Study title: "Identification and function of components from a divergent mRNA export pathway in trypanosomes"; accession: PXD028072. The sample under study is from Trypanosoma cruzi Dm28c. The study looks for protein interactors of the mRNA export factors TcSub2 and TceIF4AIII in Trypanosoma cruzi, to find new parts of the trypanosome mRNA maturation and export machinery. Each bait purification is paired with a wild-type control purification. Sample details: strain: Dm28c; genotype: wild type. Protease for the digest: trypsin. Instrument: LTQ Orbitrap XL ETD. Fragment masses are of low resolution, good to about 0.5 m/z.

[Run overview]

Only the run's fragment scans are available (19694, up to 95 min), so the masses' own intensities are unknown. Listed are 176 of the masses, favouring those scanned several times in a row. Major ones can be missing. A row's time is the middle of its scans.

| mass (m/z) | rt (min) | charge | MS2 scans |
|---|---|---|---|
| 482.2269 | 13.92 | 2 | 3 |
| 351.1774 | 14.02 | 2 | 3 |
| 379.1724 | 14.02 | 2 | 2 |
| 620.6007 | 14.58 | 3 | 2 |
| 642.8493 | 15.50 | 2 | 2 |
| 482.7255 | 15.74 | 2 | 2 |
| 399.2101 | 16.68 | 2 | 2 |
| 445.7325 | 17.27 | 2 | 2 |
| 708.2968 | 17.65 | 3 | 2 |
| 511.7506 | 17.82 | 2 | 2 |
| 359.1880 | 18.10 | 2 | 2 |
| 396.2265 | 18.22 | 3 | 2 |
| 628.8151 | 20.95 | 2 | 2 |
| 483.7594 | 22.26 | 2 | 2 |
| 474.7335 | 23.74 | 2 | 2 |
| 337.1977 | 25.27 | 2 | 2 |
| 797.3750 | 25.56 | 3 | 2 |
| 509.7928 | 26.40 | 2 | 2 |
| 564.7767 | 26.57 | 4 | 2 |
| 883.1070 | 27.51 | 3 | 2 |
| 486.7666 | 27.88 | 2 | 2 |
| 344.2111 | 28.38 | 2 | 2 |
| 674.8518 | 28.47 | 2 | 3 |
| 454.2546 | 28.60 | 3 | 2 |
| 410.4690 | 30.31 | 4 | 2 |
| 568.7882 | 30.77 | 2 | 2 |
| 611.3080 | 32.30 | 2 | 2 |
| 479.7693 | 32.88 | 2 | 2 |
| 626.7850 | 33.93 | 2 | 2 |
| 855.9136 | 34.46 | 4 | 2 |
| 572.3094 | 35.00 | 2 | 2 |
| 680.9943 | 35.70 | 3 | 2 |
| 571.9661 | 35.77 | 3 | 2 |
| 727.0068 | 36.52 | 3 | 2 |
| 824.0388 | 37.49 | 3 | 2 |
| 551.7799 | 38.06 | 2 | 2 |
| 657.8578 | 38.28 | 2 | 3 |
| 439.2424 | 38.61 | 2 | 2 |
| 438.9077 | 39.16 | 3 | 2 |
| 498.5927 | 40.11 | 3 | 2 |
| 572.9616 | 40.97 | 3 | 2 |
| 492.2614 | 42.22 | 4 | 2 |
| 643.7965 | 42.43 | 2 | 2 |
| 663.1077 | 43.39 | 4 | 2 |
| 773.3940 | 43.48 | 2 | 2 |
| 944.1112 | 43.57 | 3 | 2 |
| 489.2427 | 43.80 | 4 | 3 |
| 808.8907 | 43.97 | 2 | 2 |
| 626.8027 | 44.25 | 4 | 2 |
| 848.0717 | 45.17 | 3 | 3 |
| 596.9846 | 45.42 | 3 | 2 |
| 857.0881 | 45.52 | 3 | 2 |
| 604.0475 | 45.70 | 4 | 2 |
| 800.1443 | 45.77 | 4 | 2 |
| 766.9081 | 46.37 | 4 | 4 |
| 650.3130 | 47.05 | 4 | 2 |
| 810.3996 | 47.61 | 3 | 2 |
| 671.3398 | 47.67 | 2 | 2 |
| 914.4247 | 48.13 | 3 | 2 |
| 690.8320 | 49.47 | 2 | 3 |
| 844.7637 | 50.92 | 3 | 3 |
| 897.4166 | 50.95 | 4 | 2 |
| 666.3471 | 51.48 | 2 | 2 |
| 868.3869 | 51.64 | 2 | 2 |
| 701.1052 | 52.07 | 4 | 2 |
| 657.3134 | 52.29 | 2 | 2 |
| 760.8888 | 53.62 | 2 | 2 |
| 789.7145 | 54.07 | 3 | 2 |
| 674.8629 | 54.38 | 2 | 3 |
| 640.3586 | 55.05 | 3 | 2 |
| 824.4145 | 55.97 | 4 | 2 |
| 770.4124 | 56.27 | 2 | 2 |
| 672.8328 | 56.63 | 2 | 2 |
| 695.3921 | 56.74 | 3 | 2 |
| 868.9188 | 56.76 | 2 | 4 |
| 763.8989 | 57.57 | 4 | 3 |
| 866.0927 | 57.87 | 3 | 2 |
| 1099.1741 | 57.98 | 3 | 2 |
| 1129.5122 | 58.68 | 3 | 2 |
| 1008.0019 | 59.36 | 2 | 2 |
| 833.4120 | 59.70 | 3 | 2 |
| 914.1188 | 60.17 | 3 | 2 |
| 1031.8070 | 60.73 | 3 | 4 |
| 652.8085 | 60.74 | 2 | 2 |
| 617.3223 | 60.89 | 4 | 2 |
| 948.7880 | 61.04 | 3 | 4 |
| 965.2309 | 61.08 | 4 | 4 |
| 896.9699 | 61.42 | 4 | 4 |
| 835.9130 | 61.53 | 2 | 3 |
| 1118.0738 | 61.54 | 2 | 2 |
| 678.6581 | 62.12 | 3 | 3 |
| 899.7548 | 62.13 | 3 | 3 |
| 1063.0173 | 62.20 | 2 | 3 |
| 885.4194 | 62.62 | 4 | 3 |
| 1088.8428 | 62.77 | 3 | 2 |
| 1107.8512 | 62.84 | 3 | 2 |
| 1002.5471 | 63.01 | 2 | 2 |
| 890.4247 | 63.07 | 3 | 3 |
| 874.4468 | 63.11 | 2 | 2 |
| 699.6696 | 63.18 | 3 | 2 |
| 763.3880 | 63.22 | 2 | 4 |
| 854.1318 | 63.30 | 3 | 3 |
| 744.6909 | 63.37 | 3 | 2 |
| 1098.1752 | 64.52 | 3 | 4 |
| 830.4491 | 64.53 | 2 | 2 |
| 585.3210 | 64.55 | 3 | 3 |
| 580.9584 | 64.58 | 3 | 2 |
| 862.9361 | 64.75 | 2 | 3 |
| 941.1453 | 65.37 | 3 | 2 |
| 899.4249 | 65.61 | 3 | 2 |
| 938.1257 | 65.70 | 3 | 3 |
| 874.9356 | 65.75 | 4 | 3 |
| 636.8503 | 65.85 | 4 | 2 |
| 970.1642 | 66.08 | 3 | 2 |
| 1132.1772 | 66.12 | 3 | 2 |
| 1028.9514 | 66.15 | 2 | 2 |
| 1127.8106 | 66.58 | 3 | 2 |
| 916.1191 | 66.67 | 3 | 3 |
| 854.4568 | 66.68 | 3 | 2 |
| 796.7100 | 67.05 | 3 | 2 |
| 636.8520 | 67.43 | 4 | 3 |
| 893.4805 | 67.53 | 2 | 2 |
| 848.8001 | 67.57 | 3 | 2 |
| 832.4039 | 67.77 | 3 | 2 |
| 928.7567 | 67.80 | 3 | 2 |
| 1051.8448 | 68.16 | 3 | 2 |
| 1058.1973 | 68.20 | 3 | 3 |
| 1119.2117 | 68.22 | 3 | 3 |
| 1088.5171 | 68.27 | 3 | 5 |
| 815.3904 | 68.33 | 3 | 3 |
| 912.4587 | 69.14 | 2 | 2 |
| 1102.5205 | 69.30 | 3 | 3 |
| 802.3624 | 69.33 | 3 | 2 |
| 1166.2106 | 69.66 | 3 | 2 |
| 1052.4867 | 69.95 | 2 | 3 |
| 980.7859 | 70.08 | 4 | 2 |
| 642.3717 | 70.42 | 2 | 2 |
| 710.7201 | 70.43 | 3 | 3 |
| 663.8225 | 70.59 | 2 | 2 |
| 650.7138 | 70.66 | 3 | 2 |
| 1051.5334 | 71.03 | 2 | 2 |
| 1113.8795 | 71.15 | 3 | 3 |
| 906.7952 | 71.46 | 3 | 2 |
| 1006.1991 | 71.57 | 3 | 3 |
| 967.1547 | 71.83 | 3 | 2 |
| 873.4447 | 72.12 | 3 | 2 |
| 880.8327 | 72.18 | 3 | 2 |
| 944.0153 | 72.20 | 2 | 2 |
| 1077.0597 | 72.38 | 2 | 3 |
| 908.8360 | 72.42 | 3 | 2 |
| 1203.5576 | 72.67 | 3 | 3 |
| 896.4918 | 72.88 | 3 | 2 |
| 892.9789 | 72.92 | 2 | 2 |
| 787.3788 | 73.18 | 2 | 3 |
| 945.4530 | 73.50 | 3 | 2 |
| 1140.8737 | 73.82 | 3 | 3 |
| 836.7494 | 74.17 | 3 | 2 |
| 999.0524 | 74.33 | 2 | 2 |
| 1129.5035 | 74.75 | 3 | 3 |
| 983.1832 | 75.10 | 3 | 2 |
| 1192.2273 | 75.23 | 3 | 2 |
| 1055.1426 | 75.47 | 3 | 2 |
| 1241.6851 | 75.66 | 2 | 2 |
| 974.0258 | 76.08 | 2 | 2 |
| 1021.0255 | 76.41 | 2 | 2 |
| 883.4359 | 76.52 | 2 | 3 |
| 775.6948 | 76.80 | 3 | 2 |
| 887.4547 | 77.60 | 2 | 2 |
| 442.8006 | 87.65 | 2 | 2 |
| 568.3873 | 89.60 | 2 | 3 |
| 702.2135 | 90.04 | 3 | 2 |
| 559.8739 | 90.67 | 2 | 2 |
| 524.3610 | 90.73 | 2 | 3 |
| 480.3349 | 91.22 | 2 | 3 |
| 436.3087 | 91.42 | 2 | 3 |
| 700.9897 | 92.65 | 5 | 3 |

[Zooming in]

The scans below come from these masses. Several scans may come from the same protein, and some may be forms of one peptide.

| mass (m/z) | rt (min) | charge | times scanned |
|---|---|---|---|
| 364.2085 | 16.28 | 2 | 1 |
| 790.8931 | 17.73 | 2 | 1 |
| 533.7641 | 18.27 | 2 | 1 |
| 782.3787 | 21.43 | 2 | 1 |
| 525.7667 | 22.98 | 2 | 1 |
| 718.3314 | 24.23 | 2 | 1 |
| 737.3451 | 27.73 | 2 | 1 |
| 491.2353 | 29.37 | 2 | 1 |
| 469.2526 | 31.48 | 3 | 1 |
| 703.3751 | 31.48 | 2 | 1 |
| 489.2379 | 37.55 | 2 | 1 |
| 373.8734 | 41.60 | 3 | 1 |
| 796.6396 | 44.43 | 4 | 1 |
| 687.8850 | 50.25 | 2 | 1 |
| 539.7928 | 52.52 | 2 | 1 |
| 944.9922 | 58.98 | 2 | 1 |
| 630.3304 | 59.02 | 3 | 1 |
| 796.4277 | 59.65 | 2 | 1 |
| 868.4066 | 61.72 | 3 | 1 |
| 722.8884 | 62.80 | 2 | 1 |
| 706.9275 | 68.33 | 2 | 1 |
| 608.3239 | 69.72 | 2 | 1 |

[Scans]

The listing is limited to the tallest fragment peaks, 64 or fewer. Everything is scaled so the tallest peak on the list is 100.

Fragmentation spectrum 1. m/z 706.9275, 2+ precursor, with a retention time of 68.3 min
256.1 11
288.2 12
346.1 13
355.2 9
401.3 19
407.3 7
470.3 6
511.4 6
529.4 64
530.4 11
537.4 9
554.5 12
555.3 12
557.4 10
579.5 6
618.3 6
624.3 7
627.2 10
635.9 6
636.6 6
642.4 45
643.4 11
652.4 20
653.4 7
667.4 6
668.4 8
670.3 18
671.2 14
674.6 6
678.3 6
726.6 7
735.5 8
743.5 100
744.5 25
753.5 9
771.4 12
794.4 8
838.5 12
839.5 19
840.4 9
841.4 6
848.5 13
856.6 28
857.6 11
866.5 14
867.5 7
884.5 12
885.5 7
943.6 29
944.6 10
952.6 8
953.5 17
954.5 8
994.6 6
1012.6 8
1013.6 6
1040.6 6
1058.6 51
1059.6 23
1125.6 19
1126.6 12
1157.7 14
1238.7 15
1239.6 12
Proposed peptide: AALVDSITLQLLR, 99%
Source protein: Uncharacterized protein (C4B63_266g13, A0A2V2UME2)
Marked peaks:
y6 743.5
y4 529.4
y9 1058.6
y5 642.4
y8 943.6
y7 856.6
y6 13C 744.5
y9 13C 1059.6
b7-H2O 652.4
b11 1125.6
y3 401.3
y7-NH3 839.5
b7 670.3
b12 1238.7
y10 1157.7
b9-H2O 866.5
y7-H2O 838.5
b9 884.5
b8 771.4
b11 13C 1126.6
y2 288.2
b12 13C 1239.6
y7 13C 857.6
y5 13C 643.4
b3 256.1
y4 13C 530.4
y8 13C 944.6
b6 557.4
y7-NH3 13C 840.4
b8-H2O 753.5
b4 355.2
b10 1012.6
b9 13C 885.5
b7-H2O 13C 653.4
y6-NH3 726.6
y9-H2O 1040.6
y11++ 635.9
b10-H2O 994.6
y10++ 579.5
y4-H2O 511.4
b10 13C 1013.6
b5 470.3

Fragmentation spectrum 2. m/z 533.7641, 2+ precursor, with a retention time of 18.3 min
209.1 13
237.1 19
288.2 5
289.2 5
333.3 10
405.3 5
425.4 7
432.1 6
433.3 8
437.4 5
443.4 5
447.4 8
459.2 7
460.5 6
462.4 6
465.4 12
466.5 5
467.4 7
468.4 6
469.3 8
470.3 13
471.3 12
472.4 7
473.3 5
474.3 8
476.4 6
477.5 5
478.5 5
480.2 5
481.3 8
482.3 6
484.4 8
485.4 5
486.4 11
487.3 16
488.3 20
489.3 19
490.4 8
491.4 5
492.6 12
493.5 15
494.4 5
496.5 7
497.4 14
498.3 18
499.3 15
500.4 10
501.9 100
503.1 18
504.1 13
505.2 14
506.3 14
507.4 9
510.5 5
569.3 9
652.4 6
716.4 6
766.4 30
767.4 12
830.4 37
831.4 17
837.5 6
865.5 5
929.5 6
Proposed peptide: HVNM(+15.99)SGHIR, 99%
Source protein: 40S ribosomal protein S11 (TCDM_13980, V5BHG4)
Marked peaks:
y7 830.4
b2 237.1
b4 498.3
y7 13C 831.4
a2 209.1
y8++ or y4-NH3 465.4
b3-H2O 333.3
y5 569.3
b4-NH3 481.3
y3 425.4
y6 716.4
y8 929.5
b4-H2O 480.2
y2 288.2

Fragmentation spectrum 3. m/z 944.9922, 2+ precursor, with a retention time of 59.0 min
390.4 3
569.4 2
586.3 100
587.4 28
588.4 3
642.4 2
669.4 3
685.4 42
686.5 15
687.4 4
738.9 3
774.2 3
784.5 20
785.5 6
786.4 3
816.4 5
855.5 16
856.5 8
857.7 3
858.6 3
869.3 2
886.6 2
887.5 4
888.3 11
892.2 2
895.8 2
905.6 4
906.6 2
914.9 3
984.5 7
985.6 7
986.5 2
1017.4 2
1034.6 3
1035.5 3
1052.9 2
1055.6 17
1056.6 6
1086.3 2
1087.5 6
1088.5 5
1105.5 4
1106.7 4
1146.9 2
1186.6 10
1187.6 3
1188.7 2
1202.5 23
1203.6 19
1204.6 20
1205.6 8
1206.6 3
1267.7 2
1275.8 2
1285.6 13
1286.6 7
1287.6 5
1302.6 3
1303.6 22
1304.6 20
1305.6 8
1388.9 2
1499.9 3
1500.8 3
Proposed peptide: GVDGATSVFAEAVVPVSQR, 99%
Source protein: Surface membrane protein (C4B63_84g54, A0A2V2UXB5)
Marked peaks:
y5 586.3
y6 685.4
y5 13C 587.4
y11 1202.5
b14 1303.6
b13 1204.6
b14 13C 1304.6
y7 784.5
y11 13C 1203.6
y10 1055.6
y8 855.5
y6 13C 686.5
b14-H2O 1285.6
b13-H2O 1186.6
b13 13C 1205.6
y8 13C 856.5
b14-H2O 13C 1286.6
y9 984.5
y10 13C 1056.6
b12-H2O 1087.5
y7 13C 785.5
b12-H2O 13C 1088.5
b9-H2O 816.4
b12 1105.5
b10-H2O 887.5
b8-H2O 669.4
b16 13C 1500.8
b13-H2O 13C 1187.6
b11 1034.6
b16 1499.9
y13 1388.9
y5-NH3 569.4

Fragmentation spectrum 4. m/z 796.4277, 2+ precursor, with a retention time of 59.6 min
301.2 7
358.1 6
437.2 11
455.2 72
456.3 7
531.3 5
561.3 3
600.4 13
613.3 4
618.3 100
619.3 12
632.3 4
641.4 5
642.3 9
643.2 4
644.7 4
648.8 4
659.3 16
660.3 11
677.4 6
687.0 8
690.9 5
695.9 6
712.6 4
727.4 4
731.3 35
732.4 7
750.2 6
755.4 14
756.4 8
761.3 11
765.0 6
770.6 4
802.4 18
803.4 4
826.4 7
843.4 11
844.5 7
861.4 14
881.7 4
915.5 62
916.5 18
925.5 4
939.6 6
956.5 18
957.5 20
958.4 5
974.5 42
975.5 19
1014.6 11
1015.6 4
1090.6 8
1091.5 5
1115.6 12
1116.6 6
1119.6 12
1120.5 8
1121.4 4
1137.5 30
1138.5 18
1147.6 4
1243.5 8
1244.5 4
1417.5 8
Proposed peptide: SNFQTVLALYPGPGK, 99%
Source protein: Uncharacterized protein (C4B63_266g13, A0A2V2UME2)
Marked peaks:
y6 618.3
y5 455.2
y9 915.5
b9 974.5
y7 731.3
b10 1137.5
b9-NH3 957.5
b9 13C 975.5
b9-H2O 956.5
y9 13C 916.5
y8 802.4
b10 13C 1138.5
b6-H2O 659.3
b8 861.4
y6-H2O 600.4
b10-H2O 1119.6
y11 1115.6
y6 13C 619.3
b8-H2O 843.4
y5-H2O 437.2
y10 1014.6
y13-H2O++ 687.0
y12 1243.5
y3 301.2
y7 13C 732.4
y5 13C 456.3
y13++ 695.9
b6 677.4
y11 13C 1116.6
y4 358.1
b9-NH3 13C 958.4
y8 13C 803.4
y12 13C 1244.5
y10 13C 1015.6
y12-H2O++ 613.3
b5-NH3 561.3

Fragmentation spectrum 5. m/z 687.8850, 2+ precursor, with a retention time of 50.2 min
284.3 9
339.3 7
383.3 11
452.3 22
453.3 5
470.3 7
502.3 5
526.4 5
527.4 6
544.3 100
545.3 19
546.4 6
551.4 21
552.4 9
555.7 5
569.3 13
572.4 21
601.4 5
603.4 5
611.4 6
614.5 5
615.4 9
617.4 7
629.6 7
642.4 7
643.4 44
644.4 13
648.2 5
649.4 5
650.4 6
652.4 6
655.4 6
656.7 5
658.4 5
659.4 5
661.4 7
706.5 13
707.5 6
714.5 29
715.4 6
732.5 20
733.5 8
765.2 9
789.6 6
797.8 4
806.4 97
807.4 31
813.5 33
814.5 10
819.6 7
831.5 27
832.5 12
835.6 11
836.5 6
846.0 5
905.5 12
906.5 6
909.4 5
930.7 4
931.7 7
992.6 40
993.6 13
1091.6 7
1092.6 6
Proposed peptide: AVLVSVYVPENGK, 99%
Source protein: Uncharacterized protein (C4B63_266g13, A0A2V2UME2)
Marked peaks:
y5 544.3
y7 806.4
y6 643.4
y9 992.6
b8-H2O 813.5
y7 13C 807.4
b7-H2O 714.5
b8 831.5
b5-H2O 452.3
b6-H2O 551.4
b7 732.5
y5 13C 545.3
y6 13C 644.4
b6 569.3
y9 13C 993.6
b8 13C 832.5
y8 905.5
b4 383.3
b8-H2O 13C 814.5
b3 284.3
b6-H2O 13C 552.4
b7 13C 733.5
b5 470.3
y10 1091.6
y12++ 652.4
b7-H2O 13C 715.4
y8 13C 906.5
y5-NH3 527.4
y10 13C 1092.6
b5-H2O 13C 453.3

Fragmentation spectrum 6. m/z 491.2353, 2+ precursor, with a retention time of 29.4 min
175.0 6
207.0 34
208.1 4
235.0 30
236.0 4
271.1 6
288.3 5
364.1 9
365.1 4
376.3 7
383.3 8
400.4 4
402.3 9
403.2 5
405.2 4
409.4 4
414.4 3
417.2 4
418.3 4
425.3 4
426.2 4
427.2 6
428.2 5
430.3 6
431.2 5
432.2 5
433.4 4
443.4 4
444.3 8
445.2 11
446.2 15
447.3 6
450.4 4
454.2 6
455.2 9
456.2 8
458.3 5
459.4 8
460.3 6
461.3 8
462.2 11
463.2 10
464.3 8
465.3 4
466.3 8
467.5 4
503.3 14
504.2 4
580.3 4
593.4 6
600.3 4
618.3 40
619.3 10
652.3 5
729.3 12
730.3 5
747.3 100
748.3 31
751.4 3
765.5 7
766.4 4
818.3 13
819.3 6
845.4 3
Proposed peptide: YAEDTNLR, 99%
Source protein: Surface membrane protein (C4B63_84g54, A0A2V2UXB5)
Marked peaks:
y6 747.3
y5 618.3
a2 207.0
y6 13C 748.3
b2 235.0
y4 503.3
y7 818.3
y6-H2O 729.3
y5 13C 619.3
y3 402.3
b3 364.1
y7 13C 819.3
y2-NH3 271.1
y1 175.0
y2 288.3
b5 580.3
y4 13C 504.2
y5-H2O 600.3

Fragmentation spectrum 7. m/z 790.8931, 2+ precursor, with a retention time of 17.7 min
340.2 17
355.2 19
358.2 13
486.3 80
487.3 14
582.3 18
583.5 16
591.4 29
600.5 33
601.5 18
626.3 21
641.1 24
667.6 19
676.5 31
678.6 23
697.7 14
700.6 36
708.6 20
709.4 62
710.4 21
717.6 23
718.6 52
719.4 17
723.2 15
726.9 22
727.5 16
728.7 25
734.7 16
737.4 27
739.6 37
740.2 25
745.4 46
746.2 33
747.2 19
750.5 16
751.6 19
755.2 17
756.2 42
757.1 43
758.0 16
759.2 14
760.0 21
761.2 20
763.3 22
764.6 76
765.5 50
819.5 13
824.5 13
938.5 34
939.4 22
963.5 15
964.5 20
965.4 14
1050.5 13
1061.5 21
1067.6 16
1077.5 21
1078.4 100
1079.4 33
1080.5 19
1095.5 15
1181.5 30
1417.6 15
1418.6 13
Proposed peptide: QTAVNENSHNPNKK, 99%
Source protein: 40S ribosomal protein S11 (TCDM_13980, V5BHG4)
Marked peaks:
b10-NH3 1078.4
y4 486.3
y8 938.5
y5 600.5
b10-NH3 13C 1079.4
y12++ 676.5
y10 1181.5
y10++ 591.4
y6 737.4
y11++ 641.1
y8 13C 939.4
y13++ 726.9
b10-H2O 1077.5
b6-NH3 626.3
b9-NH3 964.5
y5-H2O 582.3
y9 1067.6
b9-H2O 963.5
b13-NH3 1417.6
b10 1095.5
y4 13C 487.3
b9-NH3 13C 965.4
y7 824.5
b13-NH3 13C 1418.6
y9-NH3 1050.5

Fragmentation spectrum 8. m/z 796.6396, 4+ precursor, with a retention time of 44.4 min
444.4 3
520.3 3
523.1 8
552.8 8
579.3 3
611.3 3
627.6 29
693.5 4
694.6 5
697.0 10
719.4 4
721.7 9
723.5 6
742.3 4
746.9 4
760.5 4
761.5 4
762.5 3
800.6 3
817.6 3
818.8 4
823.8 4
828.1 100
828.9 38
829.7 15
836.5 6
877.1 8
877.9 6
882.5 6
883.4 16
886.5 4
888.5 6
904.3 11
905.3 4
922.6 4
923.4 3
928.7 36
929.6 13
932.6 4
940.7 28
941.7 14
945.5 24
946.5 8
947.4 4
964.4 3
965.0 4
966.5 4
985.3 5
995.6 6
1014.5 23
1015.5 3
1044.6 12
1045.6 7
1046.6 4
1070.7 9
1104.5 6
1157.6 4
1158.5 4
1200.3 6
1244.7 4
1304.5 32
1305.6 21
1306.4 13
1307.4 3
Proposed peptide: SLTVHC(+57.02)SPC(+57.02)FDPKPGDEVIVGQC(+57.02)RPLSK, 99%
Source protein: 40S ribosomal protein S11 (TCDM_13980, V5BHG4)
Marked peaks:
y15++ 828.1
y24+++ 928.7
b11 1304.5
y17+++ 627.6
y17++ 940.7
y8 945.5
b11 13C 1305.6
y9 1044.6
b19++ 1070.7
y8 13C 946.5
y9 13C 1045.6
y7 888.5
y21++ 1200.3
b8 882.5
y6 760.5
y10 1157.6
y4 444.4

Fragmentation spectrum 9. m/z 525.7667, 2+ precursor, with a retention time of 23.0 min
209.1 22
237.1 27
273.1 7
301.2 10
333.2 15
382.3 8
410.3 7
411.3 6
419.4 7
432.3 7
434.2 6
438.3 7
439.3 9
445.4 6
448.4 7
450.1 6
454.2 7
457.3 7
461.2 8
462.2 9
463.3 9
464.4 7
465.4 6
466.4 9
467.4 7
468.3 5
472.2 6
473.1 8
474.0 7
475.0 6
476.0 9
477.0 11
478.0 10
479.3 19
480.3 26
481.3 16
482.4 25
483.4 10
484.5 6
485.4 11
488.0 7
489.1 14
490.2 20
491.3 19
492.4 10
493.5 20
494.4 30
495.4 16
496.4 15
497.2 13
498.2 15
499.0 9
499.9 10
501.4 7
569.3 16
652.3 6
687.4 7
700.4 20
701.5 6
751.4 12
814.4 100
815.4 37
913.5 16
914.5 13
Relative to scan 2, this peptide measures about 15.99 Da lighter. Recurring here: that scan's b2 and y5. Shifted by that mass: that scan's y6 to 700.4, y7 to 814.4, y8 to 913.5.
Proposed peptide: HVNMSGHIR, 99%
Source protein: 40S ribosomal protein S11 (TCDM_13980, V5BHG4)
Marked peaks:
y7 814.4
y7 13C 815.4
b2 237.1
y4 482.4
a2 209.1
y6 700.4
y8 913.5
y5 569.3
b3-H2O 333.2
y4 13C 483.4
y8++ 457.3
a4 454.2
y6 13C 701.5

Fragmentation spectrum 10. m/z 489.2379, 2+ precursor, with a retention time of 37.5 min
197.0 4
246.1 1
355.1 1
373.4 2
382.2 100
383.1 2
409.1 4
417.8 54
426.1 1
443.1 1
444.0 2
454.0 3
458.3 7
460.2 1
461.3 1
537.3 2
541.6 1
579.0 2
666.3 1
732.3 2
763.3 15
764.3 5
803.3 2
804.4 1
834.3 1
Proposed peptide: (+42.01)-TAPEQYAR, 99%
Source protein: 40S ribosomal protein S11 (TCDM_13980, V5BHG4)
Marked peaks:
y6++ 382.2
y7++ 417.8
y6 763.3
y6 13C 764.3
b2-H2O 197.0
y3 409.1
y4 537.3
b7 803.3
b6 732.3
b7 13C 804.4
y2 246.1

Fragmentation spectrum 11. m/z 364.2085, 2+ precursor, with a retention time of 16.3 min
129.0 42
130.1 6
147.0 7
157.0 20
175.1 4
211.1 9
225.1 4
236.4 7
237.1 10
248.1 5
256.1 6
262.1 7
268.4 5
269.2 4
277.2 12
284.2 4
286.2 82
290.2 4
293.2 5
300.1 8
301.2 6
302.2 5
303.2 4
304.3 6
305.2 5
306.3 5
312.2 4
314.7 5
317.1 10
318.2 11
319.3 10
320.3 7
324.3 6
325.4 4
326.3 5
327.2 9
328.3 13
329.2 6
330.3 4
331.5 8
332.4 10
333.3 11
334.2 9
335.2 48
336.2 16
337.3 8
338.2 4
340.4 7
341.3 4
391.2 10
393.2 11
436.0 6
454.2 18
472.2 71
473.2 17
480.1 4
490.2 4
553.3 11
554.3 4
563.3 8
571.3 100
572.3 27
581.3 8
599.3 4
Proposed peptide: GVVHSTK, 99%
Source protein: 40S ribosomal protein S11 (TCDM_13980, V5BHG4)
Marked peaks:
y5 571.3
y5++ 286.2
y4 472.2
y3 335.2
a2 129.0
y5 13C 572.3
b2 157.0
y4-H2O 454.2
y4 13C 473.2
b4 393.2
y5-H2O or a6 553.3
y3-H2O 317.1
b6-H2O 563.3
b6 581.3
y1 147.0
b3 256.1
y2 248.1
b5 480.1

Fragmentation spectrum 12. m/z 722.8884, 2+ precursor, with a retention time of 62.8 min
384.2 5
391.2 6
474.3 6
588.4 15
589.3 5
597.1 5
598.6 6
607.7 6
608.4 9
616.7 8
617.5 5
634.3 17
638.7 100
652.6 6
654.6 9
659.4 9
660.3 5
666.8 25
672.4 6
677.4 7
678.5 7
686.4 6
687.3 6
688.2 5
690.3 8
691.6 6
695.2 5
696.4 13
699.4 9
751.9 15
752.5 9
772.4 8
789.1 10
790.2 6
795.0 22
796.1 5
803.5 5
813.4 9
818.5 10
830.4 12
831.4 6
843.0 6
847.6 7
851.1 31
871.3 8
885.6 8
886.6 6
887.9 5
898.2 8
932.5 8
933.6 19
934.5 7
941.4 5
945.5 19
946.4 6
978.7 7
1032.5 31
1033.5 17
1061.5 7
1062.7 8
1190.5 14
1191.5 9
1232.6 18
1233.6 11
Proposed peptide: LVSLSDIENEIGR, 80%
Source protein: Putative cyclophilin (C4B63_216g35, A0A2V2VCM3), if the peptide is right
Marked peaks:
y9 1032.5
y8 945.5
y11 1232.6
y9 13C 1033.5
y5 588.4
y7 830.4
y11 13C 1233.6
y6-H2O 699.4
y7-NH3 813.4
y4 474.3
y8 13C 946.4
y7 13C 831.4
y5 13C 589.3

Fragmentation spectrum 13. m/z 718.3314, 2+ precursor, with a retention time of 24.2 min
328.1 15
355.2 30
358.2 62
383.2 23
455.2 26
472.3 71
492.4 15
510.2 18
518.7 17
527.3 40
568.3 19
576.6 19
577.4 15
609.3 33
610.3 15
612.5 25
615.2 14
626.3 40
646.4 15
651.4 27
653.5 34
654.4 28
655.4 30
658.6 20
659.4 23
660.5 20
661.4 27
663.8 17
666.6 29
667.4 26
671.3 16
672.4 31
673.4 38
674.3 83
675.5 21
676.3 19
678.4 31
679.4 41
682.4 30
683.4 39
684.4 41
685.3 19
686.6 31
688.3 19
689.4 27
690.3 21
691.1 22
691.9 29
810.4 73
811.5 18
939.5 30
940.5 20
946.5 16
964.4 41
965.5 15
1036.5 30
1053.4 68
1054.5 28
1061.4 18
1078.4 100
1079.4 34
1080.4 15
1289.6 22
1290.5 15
Proposed peptide: (-17.03)-QTAVNENSHNPNK, 99%
Source protein: 40S ribosomal protein S11 (TCDM_13980, V5BHG4)
Marked peaks:
b10 1078.4
y7 810.4
y4 472.3
y9 1053.4
y3 358.2
b9 964.4
y9++ 527.3
b6 626.3
b10 13C 1079.4
y5 609.3
a4 355.2
y8 939.5
y9 13C 1054.5
y4-NH3 455.2
y11++ 612.5
b4 383.2
b12 1289.6
y8 13C 940.5
b10-NH3 1061.4
y7 13C 811.5
b9-H2O 946.5
y5 13C 610.3
b9 13C 965.5
b12 13C 1290.5

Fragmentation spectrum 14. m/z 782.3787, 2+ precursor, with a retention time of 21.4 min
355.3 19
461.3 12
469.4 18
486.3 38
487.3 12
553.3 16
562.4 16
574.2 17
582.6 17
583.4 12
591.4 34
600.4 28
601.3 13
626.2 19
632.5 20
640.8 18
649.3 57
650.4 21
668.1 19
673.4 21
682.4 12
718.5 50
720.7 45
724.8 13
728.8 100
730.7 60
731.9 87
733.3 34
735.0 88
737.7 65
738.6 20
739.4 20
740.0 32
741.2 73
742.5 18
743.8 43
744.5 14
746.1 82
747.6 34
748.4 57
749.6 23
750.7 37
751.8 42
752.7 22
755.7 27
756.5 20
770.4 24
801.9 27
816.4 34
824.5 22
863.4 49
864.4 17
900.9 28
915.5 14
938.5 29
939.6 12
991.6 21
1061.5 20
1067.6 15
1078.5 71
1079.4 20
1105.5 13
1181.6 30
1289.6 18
Compared with scan 7, the neutral mass is about 17.03 Da lighter. The peaks in common include scan 7's y4, y5, y7, y8, y9, y10, y10++ and y11++. Shifted by that mass: that scan's b10 to 1078.5.
Proposed peptide: (-17.03)-QTAVNENSHNPNKK, 99%
Source protein: 40S ribosomal protein S11 (TCDM_13980, V5BHG4)
Marked peaks:
b10 1078.5
y4 486.3
y10++ 591.4
y10 1181.6
y8 938.5
y5 600.4
y7 824.5
b10-NH3 1061.5
b10 13C 1079.4
b6 626.2
y11++ 640.8
b12 1289.6
y9 1067.6
y5 13C 601.3
y4 13C 487.3
y5-NH3 583.4
y8 13C 939.6

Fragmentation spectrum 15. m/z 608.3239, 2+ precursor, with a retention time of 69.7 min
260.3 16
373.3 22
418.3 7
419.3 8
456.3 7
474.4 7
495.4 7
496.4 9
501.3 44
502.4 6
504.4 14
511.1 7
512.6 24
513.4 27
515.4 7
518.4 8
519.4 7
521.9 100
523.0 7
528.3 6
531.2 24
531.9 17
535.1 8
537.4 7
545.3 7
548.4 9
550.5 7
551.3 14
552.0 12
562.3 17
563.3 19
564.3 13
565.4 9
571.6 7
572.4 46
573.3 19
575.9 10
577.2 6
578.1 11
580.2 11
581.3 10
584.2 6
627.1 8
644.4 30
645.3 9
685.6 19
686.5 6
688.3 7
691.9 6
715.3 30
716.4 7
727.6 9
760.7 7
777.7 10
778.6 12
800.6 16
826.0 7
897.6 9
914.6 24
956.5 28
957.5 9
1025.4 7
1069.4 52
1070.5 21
Proposed peptide: (+42.01)-MQNDLAQILK, 99%
Source protein: Uncharacterized protein (C3747_14g47, A0A2V2XDZ7)
Marked peaks:
y9++ 521.9
b9 1069.4
y5 572.4
y4 501.3
b6 715.3
b5 644.4
b8 956.5
y8 914.6
b4 531.2
y3 373.3
b9 13C 1070.5
y6 685.6
y5 13C 573.3
y2 260.3
y7 800.6
b8 13C 957.5
y8-NH3 897.6
b5 13C 645.3
b6 13C 716.4
y4 13C 502.4
y6 13C 686.5

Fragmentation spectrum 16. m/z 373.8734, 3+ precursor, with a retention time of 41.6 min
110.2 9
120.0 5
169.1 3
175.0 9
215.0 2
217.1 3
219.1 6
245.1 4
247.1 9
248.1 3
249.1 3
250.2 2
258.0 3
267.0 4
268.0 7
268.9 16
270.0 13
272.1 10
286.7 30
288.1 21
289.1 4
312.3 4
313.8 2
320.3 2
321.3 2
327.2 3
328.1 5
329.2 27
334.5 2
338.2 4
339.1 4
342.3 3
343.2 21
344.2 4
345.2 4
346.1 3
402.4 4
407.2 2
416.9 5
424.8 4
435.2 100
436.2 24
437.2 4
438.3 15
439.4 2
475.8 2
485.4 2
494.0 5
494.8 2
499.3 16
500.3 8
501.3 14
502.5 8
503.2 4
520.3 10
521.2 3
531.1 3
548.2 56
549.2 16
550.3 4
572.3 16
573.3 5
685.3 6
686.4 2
Proposed peptide: RDYLHFIR, 99%
Source protein: 40S ribosomal protein S11 (TCDM_13980, V5BHG4)
Marked peaks:
y3 435.2
b4 548.2
y4++ 286.7
y3 13C 436.2
y5++ or b5++ 343.2
y2 288.1
y4 572.3
b4 13C 549.2
b2 272.1
y1 175.0
immonium F 120.0
y4 13C 573.3
y6++ 424.8

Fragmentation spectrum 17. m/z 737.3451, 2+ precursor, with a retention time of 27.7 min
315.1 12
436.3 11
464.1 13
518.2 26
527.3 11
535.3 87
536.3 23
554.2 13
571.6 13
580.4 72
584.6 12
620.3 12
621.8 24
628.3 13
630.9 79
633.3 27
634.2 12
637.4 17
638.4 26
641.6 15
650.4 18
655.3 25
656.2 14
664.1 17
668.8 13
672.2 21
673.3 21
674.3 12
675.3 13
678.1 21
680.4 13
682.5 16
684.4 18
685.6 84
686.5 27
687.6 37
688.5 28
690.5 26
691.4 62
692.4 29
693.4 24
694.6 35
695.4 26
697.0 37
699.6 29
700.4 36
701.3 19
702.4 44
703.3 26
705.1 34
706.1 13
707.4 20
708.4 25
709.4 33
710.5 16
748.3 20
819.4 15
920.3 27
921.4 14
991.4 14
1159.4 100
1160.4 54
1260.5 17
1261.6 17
Proposed peptide: NVTPAATADEKDNAG, 99%
Source protein: Uncharacterized protein (C3747_14g47, A0A2V2XDZ7)
Marked peaks:
y12 1159.4
y13++ 630.9
y12++ 580.4
y12 13C 1160.4
y9 920.3
y6 633.3
b8-H2O 708.4
b7 655.3
y7 748.3
b7-H2O 637.4
y13 1260.5
y8 819.4
y10 991.4
y9 13C 921.4
b7 13C 656.2
y14++ 680.4
b6 554.2
y6 13C 634.2
b3 315.1

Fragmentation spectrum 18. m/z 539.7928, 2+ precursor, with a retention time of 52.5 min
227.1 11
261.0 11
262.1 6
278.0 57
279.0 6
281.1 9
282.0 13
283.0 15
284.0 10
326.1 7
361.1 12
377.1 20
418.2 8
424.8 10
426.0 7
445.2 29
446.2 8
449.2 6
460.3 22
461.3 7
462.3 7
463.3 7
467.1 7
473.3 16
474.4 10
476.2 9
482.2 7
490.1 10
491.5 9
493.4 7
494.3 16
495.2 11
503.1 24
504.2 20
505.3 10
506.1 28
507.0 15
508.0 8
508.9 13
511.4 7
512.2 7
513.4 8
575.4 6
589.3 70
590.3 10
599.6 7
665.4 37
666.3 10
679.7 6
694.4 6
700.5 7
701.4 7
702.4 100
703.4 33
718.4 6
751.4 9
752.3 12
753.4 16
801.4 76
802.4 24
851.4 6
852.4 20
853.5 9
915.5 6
Proposed peptide: YNVLEVVS(+27.99)K, 90%
Source protein: 40S ribosomal protein S11 (TCDM_13980, V5BHG4)
Marked peaks:
y6 702.4
y7 801.4
y5 589.3
b2 278.0
y6 13C 703.4
y7 13C 802.4
y4 460.3
b3 377.1
y3 361.1
b2-NH3 261.0
y5 13C 590.3
y4 13C 461.3
y2 262.1
b6 718.4
y8 915.5

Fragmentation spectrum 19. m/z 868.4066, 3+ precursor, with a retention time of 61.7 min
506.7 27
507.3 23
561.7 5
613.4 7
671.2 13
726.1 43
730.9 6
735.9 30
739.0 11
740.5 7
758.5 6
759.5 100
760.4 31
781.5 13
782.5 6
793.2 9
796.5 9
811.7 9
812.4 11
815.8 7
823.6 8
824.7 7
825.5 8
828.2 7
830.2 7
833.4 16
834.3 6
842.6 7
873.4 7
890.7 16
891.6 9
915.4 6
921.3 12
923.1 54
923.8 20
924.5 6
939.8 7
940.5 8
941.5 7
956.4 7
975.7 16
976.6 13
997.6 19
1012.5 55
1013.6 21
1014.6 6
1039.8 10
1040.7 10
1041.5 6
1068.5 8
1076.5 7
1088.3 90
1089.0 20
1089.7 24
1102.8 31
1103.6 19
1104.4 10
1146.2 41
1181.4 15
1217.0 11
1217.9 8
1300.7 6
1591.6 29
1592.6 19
Proposed peptide: SAMYAFGDLDNDYQPGVPSTVTVR, 90%
Source protein: Surface membrane protein (C4B63_84g54, A0A2V2UXB5)
Marked peaks:
y7 759.5
y10 1012.5
b17++ 923.1
y7 13C 760.4
b14 1591.6
y10++ 506.7
y10 13C 1013.6
b14 13C 1592.6
b6 671.2
b14++ 796.5
b16++ 873.4
b9 956.4
y9 915.4
b12 1300.7

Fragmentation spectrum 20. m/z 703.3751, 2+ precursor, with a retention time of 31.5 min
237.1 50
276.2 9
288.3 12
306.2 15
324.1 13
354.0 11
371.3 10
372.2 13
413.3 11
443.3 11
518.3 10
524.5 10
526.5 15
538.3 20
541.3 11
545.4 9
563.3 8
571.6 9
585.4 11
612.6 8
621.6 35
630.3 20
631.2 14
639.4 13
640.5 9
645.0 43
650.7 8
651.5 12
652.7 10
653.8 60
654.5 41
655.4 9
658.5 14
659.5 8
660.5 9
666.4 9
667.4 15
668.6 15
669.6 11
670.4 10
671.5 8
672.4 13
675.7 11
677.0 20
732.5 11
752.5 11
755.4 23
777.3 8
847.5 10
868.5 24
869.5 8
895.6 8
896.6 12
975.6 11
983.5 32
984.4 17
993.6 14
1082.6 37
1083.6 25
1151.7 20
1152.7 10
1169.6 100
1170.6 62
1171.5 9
Proposed peptide: VHSVDLTLQHEK, 99%
Source protein: 40S ribosomal protein S11 (TCDM_13980, V5BHG4)
Marked peaks:
y10 1169.6
y10 13C 1170.6
y11++ 653.8
b2 237.1
y11-H2O++ 645.0
y5 654.5
y9 1082.6
y8 983.5
y9 13C 1083.6
y7 868.5
y6 755.4
y10-H2O 1151.7
b5 538.3
y8 13C 984.4
b3-H2O 306.2
b9 993.6
b3 324.1
y10++ 585.4
b9-H2O 975.6
y3 413.3
y4 541.3
b7 752.5
y10-H2O 13C 1152.7
b8-H2O 847.5
y2 276.2
y5 13C 655.4
y7 13C 869.5

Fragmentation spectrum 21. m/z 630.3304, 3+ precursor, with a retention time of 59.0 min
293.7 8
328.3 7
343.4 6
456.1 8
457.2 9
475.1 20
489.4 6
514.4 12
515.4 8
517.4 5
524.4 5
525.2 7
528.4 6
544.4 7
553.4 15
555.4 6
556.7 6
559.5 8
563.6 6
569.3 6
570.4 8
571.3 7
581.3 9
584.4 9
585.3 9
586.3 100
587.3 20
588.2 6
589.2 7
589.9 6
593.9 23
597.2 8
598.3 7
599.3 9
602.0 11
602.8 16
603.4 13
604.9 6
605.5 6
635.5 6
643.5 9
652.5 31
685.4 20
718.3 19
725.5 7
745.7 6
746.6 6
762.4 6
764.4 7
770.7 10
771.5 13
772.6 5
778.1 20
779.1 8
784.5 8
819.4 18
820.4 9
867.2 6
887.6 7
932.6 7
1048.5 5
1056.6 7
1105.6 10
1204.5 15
Same neutral mass as scan 3, at another charge and at about the same time. The peaks in common include that scan's b12, b13, y5, y6 and y7.
Proposed peptide: GVDGATSVFAEAVVPVSQR, 99%
Source protein: Surface membrane protein (C4B63_84g54, A0A2V2UXB5)
Marked peaks:
y5 586.3
b14++ 652.5
b13-H2O++ 593.9
y6 685.4
y5 13C 587.3
b13++ 602.8
b12++ 553.4
b13 1204.5
y11++ 602.0
b12 1105.6
b14-H2O++ 643.5
y5++ 293.7
y7 784.5
y6++ 343.4
y17++ 867.2
y4 489.4
y5-NH3 569.3
y14++ 745.7
y10++ 528.4

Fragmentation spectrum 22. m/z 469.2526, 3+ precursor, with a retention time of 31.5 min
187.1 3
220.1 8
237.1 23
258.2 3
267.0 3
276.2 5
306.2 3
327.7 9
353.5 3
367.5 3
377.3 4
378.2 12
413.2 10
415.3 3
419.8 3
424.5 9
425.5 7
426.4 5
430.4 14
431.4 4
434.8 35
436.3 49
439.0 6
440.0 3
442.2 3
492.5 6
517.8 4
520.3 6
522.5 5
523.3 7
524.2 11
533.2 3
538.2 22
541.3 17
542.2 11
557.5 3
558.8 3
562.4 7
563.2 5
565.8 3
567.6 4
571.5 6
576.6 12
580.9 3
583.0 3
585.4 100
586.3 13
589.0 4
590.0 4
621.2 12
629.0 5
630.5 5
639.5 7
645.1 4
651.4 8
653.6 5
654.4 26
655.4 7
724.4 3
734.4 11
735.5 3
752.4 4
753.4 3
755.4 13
The same neutral mass as scan 20, at another charge and at about the same time. Recurring here: scan 20's b5, b7, y2, y3, y4, y5, y6 and y10++.
Proposed peptide: VHSVDLTLQHEK, 99%
Source protein: 40S ribosomal protein S11 (TCDM_13980, V5BHG4)
Marked peaks:
y10++ 585.4
y11+++ 436.3
y7++ 434.8
y5 654.4
b2 237.1
b5 538.2
y4 541.3
y6 755.4
y6++ 378.2
b11-H2O++ 621.2
b7-H2O 734.4
y4-NH3 524.2
y3 413.2
b8-H2O++ 424.5
y5++ 327.7
b6 651.4
y5 13C 655.4
y2 276.2
b7 752.4
b7-H2O 13C 735.5
b3-H2O 306.2
b10++ 565.8

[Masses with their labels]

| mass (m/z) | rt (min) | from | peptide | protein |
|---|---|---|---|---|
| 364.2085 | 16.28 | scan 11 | GVVHSTK | 40S ribosomal protein S11 (V5BHG4) |
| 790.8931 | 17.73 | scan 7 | QTAVNENSHNPNKK | 40S ribosomal protein S11 (V5BHG4) |
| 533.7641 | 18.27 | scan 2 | HVNM(+15.99)SGHIR | 40S ribosomal protein S11 (V5BHG4) |
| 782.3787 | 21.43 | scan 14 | (-17.03)-QTAVNENSHNPNKK | 40S ribosomal protein S11 (V5BHG4) |
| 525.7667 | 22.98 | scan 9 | HVNMSGHIR | 40S ribosomal protein S11 (V5BHG4) |
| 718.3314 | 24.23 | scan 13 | (-17.03)-QTAVNENSHNPNK | 40S ribosomal protein S11 (V5BHG4) |
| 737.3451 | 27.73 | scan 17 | NVTPAATADEKDNAG | Uncharacterized protein (A0A2V2XDZ7) |
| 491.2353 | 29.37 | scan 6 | YAEDTNLR | Surface membrane protein (A0A2V2UXB5) |
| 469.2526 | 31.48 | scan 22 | VHSVDLTLQHEK | 40S ribosomal protein S11 (V5BHG4) |
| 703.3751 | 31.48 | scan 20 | VHSVDLTLQHEK | 40S ribosomal protein S11 (V5BHG4) |
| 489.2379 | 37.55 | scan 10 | (+42.01)-TAPEQYAR | 40S ribosomal protein S11 (V5BHG4) |
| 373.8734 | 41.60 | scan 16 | RDYLHFIR | 40S ribosomal protein S11 (V5BHG4) |
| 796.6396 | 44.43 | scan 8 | SLTVHC(+57.02)SPC(+57.02)FDPKPGDEVIVGQC(+57.02)RPLSK | 40S ribosomal protein S11 (V5BHG4) |
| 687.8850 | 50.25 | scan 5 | AVLVSVYVPENGK | Uncharacterized protein (A0A2V2UME2) |
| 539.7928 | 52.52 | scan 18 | YNVLEVVS(+27.99)K | 40S ribosomal protein S11 (V5BHG4) |
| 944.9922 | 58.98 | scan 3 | GVDGATSVFAEAVVPVSQR | Surface membrane protein (A0A2V2UXB5) |
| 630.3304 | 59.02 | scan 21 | GVDGATSVFAEAVVPVSQR | Surface membrane protein (A0A2V2UXB5) |
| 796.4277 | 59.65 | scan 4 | SNFQTVLALYPGPGK | Uncharacterized protein (A0A2V2UME2) |
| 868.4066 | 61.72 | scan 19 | SAMYAFGDLDNDYQPGVPSTVTVR | Surface membrane protein (A0A2V2UXB5) |
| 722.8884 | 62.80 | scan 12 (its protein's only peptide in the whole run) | LVSLSDIENEIGR (uncertain) | Putative cyclophilin (A0A2V2VCM3), if the peptide is right (rests on one peptide) |
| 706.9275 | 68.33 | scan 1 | AALVDSITLQLLR | Uncharacterized protein (A0A2V2UME2) |
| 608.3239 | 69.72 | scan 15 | (+42.01)-MQNDLAQILK | Uncharacterized protein (A0A2V2XDZ7) |

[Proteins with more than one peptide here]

- Scans 1, 4 and 5: 3 peptides of Uncharacterized protein (C4B63_266g13, A0A2V2UME2). These scans cover residues 53-65 and 119-146 of its 187 residues.
- Scans 2, 7, 8, 9, 10, 11, 13, 14, 16, 18, 20 and 22: 9 peptides of 40S ribosomal protein S11 (TCDM_13980, V5BHG4). These scans cover residues 2-21, 26-48, 88-94, 103-110, 121-148 and 152-160 of its 173 residues.
- Scans 3, 6, 19 and 21: 3 peptides of Surface membrane protein (C4B63_84g54, A0A2V2UXB5). These scans cover residues 83-101 and 202-233 of its 410 residues.
- Scans 15 and 17: 2 peptides of Uncharacterized protein (C3747_14g47, A0A2V2XDZ7). These scans cover residues 1-10 and 328-342 of its 342 residues.